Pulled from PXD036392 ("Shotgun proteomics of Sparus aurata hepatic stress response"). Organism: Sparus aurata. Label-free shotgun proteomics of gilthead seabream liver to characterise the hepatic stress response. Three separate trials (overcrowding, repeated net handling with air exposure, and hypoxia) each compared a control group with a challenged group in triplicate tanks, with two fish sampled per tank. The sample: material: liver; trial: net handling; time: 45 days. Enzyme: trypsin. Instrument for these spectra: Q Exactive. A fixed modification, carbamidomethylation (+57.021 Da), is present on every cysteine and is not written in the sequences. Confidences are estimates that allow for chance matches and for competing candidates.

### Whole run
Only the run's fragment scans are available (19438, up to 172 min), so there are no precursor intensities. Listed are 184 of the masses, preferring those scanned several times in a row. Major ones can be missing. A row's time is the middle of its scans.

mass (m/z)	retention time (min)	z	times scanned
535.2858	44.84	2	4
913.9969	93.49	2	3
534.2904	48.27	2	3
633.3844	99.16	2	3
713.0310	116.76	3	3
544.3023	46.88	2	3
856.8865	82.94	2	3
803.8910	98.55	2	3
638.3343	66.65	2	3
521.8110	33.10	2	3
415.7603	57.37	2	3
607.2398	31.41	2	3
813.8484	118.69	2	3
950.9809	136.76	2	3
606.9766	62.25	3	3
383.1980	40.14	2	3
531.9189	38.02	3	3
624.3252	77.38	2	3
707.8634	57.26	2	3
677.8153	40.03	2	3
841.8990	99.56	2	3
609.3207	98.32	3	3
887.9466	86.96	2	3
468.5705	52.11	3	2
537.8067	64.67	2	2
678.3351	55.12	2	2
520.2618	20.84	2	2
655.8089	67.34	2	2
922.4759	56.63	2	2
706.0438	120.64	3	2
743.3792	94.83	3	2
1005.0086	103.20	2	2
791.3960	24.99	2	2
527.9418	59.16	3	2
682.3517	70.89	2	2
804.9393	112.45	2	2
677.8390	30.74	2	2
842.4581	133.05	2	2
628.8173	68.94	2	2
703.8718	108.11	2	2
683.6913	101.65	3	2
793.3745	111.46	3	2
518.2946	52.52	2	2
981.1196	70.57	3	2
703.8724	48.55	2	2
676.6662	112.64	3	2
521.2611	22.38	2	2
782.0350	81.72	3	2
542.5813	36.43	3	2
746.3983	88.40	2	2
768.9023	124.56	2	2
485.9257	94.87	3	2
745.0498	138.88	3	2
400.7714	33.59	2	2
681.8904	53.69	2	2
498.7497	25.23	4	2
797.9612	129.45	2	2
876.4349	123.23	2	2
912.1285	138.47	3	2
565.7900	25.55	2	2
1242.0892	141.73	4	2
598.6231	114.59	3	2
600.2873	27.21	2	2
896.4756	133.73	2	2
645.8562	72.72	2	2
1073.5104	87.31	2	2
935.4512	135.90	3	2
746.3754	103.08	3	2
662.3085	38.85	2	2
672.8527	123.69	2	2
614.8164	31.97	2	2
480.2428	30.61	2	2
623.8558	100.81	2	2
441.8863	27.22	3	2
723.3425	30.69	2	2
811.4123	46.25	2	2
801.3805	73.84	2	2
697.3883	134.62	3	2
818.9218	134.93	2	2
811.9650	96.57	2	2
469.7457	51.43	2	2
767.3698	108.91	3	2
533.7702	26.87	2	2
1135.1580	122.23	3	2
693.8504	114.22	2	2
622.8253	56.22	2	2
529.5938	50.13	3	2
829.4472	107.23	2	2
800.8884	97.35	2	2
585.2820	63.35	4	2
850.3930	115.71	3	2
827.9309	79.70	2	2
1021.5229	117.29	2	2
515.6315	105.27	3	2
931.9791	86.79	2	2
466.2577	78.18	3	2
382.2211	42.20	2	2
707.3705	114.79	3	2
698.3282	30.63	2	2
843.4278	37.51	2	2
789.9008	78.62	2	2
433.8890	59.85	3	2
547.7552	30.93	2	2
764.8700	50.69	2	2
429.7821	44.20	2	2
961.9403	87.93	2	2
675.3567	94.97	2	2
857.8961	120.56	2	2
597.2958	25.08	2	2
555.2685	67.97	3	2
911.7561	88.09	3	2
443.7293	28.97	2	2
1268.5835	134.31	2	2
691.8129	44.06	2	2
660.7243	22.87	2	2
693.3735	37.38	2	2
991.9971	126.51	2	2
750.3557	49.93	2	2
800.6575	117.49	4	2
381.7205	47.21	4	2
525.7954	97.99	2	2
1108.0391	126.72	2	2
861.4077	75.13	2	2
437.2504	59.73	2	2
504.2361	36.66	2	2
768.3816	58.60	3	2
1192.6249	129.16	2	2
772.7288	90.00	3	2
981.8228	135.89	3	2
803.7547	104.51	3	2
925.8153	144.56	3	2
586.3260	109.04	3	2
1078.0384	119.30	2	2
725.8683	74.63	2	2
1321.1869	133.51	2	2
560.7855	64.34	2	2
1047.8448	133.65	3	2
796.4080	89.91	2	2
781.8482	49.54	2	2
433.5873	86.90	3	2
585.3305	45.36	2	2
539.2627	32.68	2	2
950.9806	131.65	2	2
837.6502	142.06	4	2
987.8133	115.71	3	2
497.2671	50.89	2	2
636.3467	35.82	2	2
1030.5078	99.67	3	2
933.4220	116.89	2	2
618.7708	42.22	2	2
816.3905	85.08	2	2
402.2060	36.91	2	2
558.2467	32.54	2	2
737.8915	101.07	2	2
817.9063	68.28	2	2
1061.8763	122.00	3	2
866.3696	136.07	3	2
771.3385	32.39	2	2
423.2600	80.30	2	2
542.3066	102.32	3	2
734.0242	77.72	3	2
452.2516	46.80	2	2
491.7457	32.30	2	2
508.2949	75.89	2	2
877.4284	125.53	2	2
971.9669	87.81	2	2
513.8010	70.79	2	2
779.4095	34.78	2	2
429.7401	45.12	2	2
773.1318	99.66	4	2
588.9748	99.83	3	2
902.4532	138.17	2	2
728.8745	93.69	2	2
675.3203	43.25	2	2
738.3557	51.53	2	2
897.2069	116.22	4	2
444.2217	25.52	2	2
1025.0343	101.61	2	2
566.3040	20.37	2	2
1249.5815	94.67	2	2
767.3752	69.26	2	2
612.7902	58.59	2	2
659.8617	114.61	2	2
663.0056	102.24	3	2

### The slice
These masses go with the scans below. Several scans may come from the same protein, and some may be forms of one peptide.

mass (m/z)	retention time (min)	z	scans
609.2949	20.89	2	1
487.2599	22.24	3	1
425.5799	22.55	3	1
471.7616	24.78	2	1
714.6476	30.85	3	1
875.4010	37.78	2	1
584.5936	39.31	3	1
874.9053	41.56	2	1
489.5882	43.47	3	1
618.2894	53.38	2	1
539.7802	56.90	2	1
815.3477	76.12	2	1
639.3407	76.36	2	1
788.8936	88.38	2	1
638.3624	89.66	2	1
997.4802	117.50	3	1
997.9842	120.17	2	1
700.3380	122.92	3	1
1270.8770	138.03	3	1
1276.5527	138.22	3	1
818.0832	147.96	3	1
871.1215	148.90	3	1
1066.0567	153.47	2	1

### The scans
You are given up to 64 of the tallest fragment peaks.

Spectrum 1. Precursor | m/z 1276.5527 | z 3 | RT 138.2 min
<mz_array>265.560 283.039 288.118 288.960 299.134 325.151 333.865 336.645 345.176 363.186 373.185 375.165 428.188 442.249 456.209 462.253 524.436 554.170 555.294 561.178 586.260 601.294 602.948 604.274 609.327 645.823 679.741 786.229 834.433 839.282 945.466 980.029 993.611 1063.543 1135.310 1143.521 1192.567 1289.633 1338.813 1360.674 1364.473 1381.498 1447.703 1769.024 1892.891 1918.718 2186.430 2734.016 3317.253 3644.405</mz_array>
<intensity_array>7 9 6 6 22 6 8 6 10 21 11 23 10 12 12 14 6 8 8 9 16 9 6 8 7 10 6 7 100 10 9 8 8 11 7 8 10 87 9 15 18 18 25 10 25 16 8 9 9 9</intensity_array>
Marked peaks:
AP(+15.99)N internal 299.134
y3-H2O 345.176
y3 363.186
PQF internal 373.185
YPN internal 375.165
PETQ internal 456.209
y4 462.253
CMFD internal 554.170
b5 561.178
PQFVE internal 601.294
PNSFSA internal 604.274
y5 609.327
y7 834.433
b7 839.282
y8-NH3 945.466
y9 1063.543
y10 1192.567
y11 1289.633
y12 1360.674
b13-NH3 1364.473
b13 1381.498
y13 1447.703
y17 1892.891
Leading candidate: DGPMCMFDNQGGAP(+15.99)NYYPNSFSAPETQPQFVESK selected as M+1
Certainty: fair, 75%
Close rivals: DGPMCMFDNQGGAPNYYP(+15.99)NSFSAPETQPQFVESK selected as M+1 (speculative, 15%)

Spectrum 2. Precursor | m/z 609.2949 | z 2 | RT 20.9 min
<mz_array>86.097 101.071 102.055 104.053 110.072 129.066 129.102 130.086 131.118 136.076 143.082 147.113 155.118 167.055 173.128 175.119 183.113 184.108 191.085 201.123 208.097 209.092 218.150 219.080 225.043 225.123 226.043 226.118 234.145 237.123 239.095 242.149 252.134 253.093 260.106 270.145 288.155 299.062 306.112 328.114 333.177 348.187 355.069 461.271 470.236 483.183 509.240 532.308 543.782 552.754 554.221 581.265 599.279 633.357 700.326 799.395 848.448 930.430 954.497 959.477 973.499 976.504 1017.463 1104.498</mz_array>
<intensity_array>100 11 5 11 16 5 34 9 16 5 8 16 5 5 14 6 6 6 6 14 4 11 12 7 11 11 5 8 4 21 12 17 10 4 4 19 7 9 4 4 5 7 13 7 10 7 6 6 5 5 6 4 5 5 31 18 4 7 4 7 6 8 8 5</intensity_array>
Marked peaks:
imm L/I 86.097
imm E 102.055
imm M 104.053
imm H 110.072
y1-H2O 129.102
y1-NH3 130.086
y1 147.113
a2 173.128
b2-H2O 183.113
SM-CO internal 191.085
b2 201.123
y2 218.150
SM internal 219.080
HD internal 253.093
b3-H2O 270.145
b3 288.155
SSM internal 306.112
y3 333.177
y4 470.236
TEHD internal 483.183
y9^2 509.240
y10^2 552.754
y5-H2O 581.265
y5 599.279
y6 700.326
y7 799.395
y8 930.430
y9 1017.463
y10 1104.498
Leading candidate: LSSMVTEHDAK
Certainty: firm, 99%

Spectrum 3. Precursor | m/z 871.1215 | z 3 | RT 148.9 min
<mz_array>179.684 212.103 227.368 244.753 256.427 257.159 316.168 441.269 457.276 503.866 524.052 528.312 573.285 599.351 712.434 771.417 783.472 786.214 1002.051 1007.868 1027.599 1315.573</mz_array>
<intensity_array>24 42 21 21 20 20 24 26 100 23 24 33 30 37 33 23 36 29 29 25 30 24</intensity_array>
Marked peaks:
PN internal 212.103
AIM internal 316.168
b4 441.269
y4 457.276
y5 528.312
y6 599.351
y7 712.434
y8 783.472
y10 1027.599
Leading candidate: LLVDVDCGVDDAQAIMLALAAPNVK
Certainty: good, 90%

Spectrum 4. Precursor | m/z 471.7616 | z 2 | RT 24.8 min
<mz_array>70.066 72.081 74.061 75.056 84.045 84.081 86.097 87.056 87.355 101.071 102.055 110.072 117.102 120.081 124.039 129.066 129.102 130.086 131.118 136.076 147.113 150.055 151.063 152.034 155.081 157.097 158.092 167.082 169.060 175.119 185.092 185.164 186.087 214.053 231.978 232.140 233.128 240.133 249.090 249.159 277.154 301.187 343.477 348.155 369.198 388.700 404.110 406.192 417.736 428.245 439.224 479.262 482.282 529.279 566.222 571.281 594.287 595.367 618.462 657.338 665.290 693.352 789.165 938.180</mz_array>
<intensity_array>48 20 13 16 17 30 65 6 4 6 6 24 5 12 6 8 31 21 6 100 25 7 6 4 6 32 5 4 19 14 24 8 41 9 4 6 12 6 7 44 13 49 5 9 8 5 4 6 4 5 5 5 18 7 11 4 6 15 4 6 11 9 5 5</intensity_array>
Marked peaks:
imm P 70.066
imm L/I 86.097
imm H 110.072
imm Y 136.076
a2 157.097
y1-NH3 158.092
b2-H2O 167.082
y1 175.119
b2 185.092
y2 232.140
YL-CO internal 249.159
YL internal 277.154
b3 348.155
y3 369.198
y7^2 428.245
y4 482.282
y5 595.367
Leading candidate: SPYLIHGR
Certainty: firm, 99%

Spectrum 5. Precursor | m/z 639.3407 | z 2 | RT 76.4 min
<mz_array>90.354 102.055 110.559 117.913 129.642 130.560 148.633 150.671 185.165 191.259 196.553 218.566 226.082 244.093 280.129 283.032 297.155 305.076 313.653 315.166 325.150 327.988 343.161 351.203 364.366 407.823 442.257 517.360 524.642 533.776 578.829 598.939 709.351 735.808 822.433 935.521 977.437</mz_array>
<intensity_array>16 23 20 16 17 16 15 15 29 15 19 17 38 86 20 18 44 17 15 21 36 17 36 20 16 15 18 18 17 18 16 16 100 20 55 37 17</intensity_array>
Marked peaks:
a1 102.055
b2-H2O 226.082
b2 244.093
a3 315.166
b3-H2O 325.150
b3 343.161
y3 351.203
y7 709.351
y8 822.433
y9 935.521
Leading candidate: ENVLITEGAGFK
Certainty: good, 90%

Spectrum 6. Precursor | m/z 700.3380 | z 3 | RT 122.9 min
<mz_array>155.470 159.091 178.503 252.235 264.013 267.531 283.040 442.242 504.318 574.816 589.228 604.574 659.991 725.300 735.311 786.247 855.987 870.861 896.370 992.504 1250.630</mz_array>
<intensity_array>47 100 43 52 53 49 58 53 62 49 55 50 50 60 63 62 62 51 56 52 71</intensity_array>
Marked peaks: -
Leading candidate: no peptide assigned

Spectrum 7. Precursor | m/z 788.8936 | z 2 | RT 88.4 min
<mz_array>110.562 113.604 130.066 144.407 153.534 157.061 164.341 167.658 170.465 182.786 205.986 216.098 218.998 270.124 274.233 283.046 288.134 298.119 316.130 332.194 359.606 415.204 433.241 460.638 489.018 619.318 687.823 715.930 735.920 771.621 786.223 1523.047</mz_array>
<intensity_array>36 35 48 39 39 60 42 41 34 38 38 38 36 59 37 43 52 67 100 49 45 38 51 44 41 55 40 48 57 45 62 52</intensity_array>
Marked peaks:
a2 288.134
b2-H2O 298.119
b2 316.130
y3 332.194
y4 433.241
y5 619.318
Leading candidate: EWVSQATGVWTANK
Certainty: good, 90%

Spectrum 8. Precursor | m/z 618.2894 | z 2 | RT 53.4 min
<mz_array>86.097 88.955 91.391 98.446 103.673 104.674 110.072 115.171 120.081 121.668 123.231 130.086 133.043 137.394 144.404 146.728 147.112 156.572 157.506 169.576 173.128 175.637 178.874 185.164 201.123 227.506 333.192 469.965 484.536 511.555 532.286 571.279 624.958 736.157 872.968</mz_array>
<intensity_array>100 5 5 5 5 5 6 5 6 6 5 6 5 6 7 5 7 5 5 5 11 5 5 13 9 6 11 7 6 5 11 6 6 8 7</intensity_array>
Marked peaks:
imm L/I 86.097
y1-NH3 130.086
imm C(cam) 133.043
y1 147.112
a2 173.128
b2 201.123
y2 333.192
y4 532.286
Leading candidate: ISDECVAQWK
Certainty: good, 90%

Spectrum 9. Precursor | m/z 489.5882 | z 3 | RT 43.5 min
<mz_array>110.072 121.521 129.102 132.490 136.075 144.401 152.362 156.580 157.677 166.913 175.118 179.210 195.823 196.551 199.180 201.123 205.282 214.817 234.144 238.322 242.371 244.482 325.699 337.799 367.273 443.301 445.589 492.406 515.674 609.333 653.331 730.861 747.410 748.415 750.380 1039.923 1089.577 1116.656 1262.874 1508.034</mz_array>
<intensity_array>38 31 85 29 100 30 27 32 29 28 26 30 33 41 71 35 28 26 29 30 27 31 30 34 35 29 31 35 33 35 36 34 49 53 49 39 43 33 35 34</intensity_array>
Marked peaks: -
Leading candidate: no confident match

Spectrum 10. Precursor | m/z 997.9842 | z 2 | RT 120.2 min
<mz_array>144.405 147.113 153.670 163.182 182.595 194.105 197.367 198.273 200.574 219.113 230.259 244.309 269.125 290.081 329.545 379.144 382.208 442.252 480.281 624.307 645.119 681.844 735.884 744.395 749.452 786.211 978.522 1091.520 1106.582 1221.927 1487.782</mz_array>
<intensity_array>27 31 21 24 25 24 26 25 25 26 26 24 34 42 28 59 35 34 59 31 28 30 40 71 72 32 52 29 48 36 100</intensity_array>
Marked peaks:
y1 147.113
b2 219.113
PGN internal 269.125
CE internal 290.081
b3 379.144
PGNI internal 382.208
y4 480.281
PGNIQN internal 624.307
y14-NH3^2 735.884
y14^2 744.395
y7 749.452
y9 978.522
y10 1106.582
y14 1487.782
Leading candidate: AFCEPGNIQNN(+0.98)GVLSFVK
Certainty: good, 85%
Close rivals: AFCEPGNIQN(+0.98)NGVLSFVK (speculative, 5%)

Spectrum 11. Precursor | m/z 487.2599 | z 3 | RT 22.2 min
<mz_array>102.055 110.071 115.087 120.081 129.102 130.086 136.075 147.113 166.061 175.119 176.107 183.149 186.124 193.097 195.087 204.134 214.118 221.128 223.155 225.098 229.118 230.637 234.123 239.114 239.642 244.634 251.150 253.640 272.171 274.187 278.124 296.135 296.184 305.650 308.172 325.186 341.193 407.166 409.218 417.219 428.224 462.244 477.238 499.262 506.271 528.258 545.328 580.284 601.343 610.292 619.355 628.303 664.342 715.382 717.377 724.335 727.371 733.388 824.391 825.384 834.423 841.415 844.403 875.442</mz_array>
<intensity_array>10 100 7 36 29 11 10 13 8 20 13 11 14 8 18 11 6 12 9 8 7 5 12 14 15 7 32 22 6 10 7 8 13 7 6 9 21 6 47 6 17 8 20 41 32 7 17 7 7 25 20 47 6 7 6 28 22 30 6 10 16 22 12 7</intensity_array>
Marked peaks:
imm E 102.055
imm H 110.071
y1-H2O 129.102
y1-NH3 130.086
y1 147.113
y2-H2O 186.124
HG internal 195.087
y2 204.134
NV internal 214.118
a2 223.155
SH internal 225.098
VE internal 229.118
b5-H2O^2 244.634
b2 251.150
b5^2 253.640
HGT-H2O internal 278.124
HGT internal 296.135
y6-H2O^2 305.650
b3 308.172
PIN internal 325.186
y3 341.193
b4 409.218
y4 428.224
y5 499.262
b5 506.271
b6-H2O 601.343
y6-H2O 610.292
b6 619.355
y6 628.303
b7-H2O 715.382
y7 727.371
y8-NH3 824.391
y8 841.415
Leading candidate: LHGTPINVEASHGK
Certainty: firm, 99%
Likely also present: FTGSYGQGR, charge 2, m/z 486.73; its peaks: y1 175.119, y4 417.219, y5 580.284, y7 724.335, y8 825.384

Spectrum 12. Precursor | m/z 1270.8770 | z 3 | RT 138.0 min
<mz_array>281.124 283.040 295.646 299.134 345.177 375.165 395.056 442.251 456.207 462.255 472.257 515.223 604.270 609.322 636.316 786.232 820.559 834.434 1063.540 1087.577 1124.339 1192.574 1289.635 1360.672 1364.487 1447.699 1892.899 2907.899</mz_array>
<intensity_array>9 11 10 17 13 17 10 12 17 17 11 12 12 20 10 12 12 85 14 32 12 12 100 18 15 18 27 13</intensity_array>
Marked peaks:
PNS-H2O internal 281.124
PNS internal 299.134
y3-H2O 345.177
PNY internal 375.165
PETQ internal 456.207
y4 462.255
PQFV internal 472.257
PNSFSA internal 604.270
y5 609.322
y11-H2O^2 636.316
y7 834.434
y9 1063.540
y10 1192.574
y11 1289.635
y12 1360.672
y13 1447.699
y17 1892.899
Leading candidate: DGPMCMFDNQGGAPNYYPNSFSAPETQPQFVESK
Certainty: good, 90%

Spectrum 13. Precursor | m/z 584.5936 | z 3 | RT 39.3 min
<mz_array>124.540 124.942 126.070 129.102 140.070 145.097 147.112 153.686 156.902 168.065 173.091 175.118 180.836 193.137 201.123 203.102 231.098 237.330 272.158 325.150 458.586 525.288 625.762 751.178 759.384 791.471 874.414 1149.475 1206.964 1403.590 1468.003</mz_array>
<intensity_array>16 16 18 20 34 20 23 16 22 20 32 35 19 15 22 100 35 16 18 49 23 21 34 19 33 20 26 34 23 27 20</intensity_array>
Marked peaks:
TA-CO internal 145.097
TA internal 173.091
y1 175.118
VT internal 201.123
a2 203.102
b2 231.098
TAV internal 272.158
y4 525.288
y10^2 625.762
y6 759.384
y7 874.414
y9 1149.475
y12-NH3 1403.590
Leading candidate: TETAVTCDDSFNVHR
Certainty: firm, 99%

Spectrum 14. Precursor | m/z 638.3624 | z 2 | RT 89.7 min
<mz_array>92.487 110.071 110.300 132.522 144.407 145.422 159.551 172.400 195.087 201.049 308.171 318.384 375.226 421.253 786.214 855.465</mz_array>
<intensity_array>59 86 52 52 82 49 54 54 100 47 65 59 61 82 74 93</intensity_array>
Marked peaks:
imm H 110.071
b2 195.087
b3 308.171
b4 421.253
y8 855.465
Leading candidate: HGLIPNLLGEGR
Certainty: good, 90%

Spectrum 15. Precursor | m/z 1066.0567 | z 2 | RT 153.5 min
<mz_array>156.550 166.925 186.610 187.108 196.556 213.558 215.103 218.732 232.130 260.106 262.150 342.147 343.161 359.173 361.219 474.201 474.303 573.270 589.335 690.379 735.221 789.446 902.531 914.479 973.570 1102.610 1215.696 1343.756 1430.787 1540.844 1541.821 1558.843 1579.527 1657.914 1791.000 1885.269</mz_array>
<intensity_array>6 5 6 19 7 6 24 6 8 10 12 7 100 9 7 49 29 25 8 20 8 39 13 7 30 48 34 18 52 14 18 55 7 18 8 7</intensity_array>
Marked peaks:
a2 187.108
b2 215.103
QM internal 260.106
y2 262.150
b3 343.161
VQM internal 359.173
y3 361.219
b4 474.201
y4 474.303
b5 573.270
y5 589.335
y6 690.379
y7 789.446
y8 902.531
y9 973.570
y10 1102.610
y11 1215.696
y12 1343.756
y13 1430.787
y14-H2O 1540.844
y14-NH3 1541.821
y14 1558.843
y15 1657.914
Leading candidate: DVQMVQSQIEAIVTDLVSR
Certainty: firm, 99%

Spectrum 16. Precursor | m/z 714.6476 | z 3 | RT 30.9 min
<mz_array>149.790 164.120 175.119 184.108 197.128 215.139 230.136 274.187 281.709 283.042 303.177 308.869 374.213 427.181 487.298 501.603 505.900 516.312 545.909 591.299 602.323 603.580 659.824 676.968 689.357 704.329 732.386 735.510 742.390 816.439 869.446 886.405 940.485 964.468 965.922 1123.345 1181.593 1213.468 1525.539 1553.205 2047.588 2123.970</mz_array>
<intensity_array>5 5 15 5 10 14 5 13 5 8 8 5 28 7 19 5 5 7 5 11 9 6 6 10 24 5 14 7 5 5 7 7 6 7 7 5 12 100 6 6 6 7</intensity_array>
Marked peaks:
y1 175.119
a2 184.108
y2 274.187
y4 516.312
y11^2 591.299
y12^2 659.824
y6 732.386
y7 869.446
y8 940.485
y17^2 965.922
y11 1181.593
Leading candidate: NPCSDSYHGPSAHSEIEVR
Certainty: firm, 99%

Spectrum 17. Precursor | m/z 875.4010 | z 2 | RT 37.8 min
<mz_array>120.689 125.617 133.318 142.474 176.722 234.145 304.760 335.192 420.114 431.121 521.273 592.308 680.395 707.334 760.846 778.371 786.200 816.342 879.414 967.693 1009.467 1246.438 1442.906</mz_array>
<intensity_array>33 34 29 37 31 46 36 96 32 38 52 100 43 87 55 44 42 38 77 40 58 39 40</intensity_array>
Marked peaks:
y2 234.145
y3 335.192
y4 521.273
y5 592.308
y6 707.334
y14^2 760.846
y7 778.371
y8 879.414
Leading candidate: AASPEGTQETAN(+0.98)AWTSK
Certainty: firm, 99%

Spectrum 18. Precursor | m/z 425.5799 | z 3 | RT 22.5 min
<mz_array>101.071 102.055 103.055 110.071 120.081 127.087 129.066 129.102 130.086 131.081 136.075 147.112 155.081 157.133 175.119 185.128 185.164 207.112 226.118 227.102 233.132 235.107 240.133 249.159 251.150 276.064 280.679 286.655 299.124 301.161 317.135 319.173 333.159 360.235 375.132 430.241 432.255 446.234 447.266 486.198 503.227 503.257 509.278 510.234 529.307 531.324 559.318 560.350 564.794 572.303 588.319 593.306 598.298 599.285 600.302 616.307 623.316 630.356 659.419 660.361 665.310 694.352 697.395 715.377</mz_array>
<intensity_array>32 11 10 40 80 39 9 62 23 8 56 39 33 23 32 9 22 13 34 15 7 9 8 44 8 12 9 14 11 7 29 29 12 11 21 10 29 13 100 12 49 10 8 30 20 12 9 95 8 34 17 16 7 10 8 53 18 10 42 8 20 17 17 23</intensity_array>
Marked peaks:
y1-H2O 129.102
y1-NH3 130.086
y1 147.112
y5^2 280.679
SGR internal 301.161
y3 360.235
CDV internal 375.132
y4-NH3 430.241
y4 447.266
b4-NH3 486.198
b4 503.227
y5 560.350
a5 588.319
b5-H2O 598.298
b5-NH3 599.285
b5 616.307
y6 659.419
b6 715.377
Leading candidate: KCDVIVISGRK
Certainty: firm, 98%

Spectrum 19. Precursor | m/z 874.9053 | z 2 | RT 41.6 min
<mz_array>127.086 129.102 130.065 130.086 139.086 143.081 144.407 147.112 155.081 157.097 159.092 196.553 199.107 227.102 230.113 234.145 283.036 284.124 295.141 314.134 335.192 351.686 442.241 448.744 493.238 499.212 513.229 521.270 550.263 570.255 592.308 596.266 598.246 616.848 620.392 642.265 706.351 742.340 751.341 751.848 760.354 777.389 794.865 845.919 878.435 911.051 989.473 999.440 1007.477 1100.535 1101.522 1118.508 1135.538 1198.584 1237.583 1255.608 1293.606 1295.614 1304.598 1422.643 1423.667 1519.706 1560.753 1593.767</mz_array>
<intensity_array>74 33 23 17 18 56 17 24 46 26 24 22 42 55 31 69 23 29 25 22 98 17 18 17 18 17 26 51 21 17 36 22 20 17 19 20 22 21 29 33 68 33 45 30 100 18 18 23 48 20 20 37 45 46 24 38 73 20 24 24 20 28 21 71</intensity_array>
Against scan 17, this peptide measures about 0.99 Da lighter. Shared peaks include scan 17's y2, y3, y4 and y5. Moved by the same mass, divided by the ion's charge: that scan's y6 to 706.351, y7 to 777.389, y8 to 878.435, y14^2 to 760.354.
Marked peaks:
y1-H2O 129.102
y1-NH3 130.086
b2 143.081
y1 147.112
imm W 159.092
PE-CO internal 199.107
PE internal 227.102
b3 230.113
y2 234.145
PEG internal 284.124
SPE internal 314.134
y3 335.192
b6 513.229
y4 521.270
y5 592.308
b7-H2O 596.266
y6 706.351
b8 742.340
y14-H2O^2 751.341
y14-H2O^2 iso1 751.848
y14^2 760.354
y7 777.389
y15-H2O^2 794.865
y8 878.435
y9-H2O 989.473
y9 1007.477
y10-NH3 1118.508
y10 1135.538
y12 1293.606
y13 1422.643
y14 1519.706
Leading candidate: AASPEGTQETANAWTSK
Certainty: firm, 99%

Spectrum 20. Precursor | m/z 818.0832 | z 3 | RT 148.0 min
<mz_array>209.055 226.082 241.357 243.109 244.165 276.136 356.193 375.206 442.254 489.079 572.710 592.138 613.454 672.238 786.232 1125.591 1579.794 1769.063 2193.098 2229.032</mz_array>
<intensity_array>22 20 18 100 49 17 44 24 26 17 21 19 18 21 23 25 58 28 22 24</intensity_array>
Marked peaks:
b2-NH3 226.082
b2 243.109
y2 244.165
QF internal 276.136
b3 356.193
y3 375.206
y9 1125.591
y13 1579.794
y18-NH3 2193.098
Leading candidate: NQLLEQFPDIESWLNHIMPK
Certainty: good, 90%

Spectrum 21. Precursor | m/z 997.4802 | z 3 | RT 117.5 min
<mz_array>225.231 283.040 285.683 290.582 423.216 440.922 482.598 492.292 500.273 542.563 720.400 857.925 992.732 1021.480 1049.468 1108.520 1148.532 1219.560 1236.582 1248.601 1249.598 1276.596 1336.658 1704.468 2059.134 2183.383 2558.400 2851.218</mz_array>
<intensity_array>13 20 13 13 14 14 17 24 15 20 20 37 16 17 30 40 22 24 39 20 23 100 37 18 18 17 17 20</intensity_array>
Marked peaks:
y4 492.292
y6 720.400
y16^2 857.925
y9 1021.480
b9 1049.468
y10 1108.520
b10 1148.532
y11-NH3 1219.560
y11 1236.582
a11 1248.601
a11 iso1 1249.598
b11 1276.596
Leading candidate: AFDEFRGPEVQPGPQVQSDADIDAFVR
Certainty: good, 90%

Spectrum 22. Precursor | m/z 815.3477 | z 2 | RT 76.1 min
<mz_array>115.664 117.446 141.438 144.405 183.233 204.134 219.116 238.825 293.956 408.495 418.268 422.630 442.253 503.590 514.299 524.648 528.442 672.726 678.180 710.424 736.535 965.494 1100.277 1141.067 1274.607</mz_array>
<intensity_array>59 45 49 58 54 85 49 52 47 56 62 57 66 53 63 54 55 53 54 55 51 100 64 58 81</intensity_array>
Marked peaks:
y2 204.134
y4 418.268
y9 965.494
Leading candidate: CTCNEGFEVDLTGK
Certainty: tentative, 60%

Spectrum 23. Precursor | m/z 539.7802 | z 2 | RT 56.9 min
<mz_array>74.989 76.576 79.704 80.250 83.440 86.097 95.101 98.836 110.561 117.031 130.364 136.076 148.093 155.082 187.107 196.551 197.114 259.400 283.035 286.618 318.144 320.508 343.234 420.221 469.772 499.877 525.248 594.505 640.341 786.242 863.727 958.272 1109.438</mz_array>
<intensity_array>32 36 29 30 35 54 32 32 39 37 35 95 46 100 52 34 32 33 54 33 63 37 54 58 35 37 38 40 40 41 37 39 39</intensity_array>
Marked peaks:
imm L/I 86.097
imm Y 136.076
b2 155.082
b3 318.144
y4 420.221
Leading candidate: PGYLLDTSGR
Certainty: tentative, 55%

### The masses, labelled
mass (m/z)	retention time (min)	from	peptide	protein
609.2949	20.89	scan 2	LSSMVTEHDAK	YARS1
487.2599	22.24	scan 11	LHGTPINVEASHGK	a variant or close relative of RNA binding motif protein 4.3 (A0A671XUQ8)
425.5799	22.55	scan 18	KCDVIVISGRK	HDLBP
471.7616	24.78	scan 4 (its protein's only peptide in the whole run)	SPYLIHGR	MICOS10 (rests on one peptide)
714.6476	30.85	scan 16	NPCSDSYHGPSAHSEIEVR	CPA2
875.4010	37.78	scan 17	AASPEGTQETAN(+0.98)AWTSK	HDLBP
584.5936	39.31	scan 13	TETAVTCDDSFNVHR	SUEL-type lectin domain-containing protein (A0A671TZP2)
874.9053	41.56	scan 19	AASPEGTQETANAWTSK	HDLBP
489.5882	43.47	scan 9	not assigned	-
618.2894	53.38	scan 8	ISDECVAQWK	YARS1
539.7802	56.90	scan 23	PGYLLDTSGR (uncertain)	FBN1, if the peptide is right
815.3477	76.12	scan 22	CTCNEGFEVDLTGK (uncertain)	FBN1, if the peptide is right
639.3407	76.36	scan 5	ENVLITEGAGFK	ACADM
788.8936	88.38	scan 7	EWVSQATGVWTANK	CPA2
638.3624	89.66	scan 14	HGLIPNLLGEGR	AGL
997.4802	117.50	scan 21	AFDEFRGPEVQPGPQVQSDADIDAFVR	CHDH
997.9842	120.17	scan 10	AFCEPGNIQNN(+0.98)GVLSFVK (site uncertain)	YARS1
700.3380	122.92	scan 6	not assigned	-
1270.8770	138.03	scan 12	DGPMCMFDNQGGAPNYYPNSFSAPETQPQFVESK	CAT
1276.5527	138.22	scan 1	DGPMCMFDNQGGAP(+15.99)NYYPNSFSAPETQPQFVESK selected as M+1 (site uncertain)	CAT
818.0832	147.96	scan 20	NQLLEQFPDIESWLNHIMPK	MCTS2
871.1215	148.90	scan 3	LLVDVDCGVDDAQAIMLALAAPNVK	si:dkey-4e7.3
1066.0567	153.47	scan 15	DVQMVQSQIEAIVTDLVSR	HDLBP

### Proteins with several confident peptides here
- Scans 2, 8 and 10: 3 peptides of Tyrosine--tRNA ligase (YARS1, A0A671U9T9). These scans cover residues 136-146, 248-265 and 502-511 of its 533 residues.
- Scans 7 and 16: 2 peptides of Carboxypeptidase A4 (CPA2, A0A671TW43). These scans cover residues 215-228 and 302-320 of its 452 residues.
- Scans 15, 17, 18 and 19: 3 peptides of Vigilin (HDLBP, A0A671VJ82). These scans cover residues 55-71, 420-438 and 950-960 of its 1274 residues.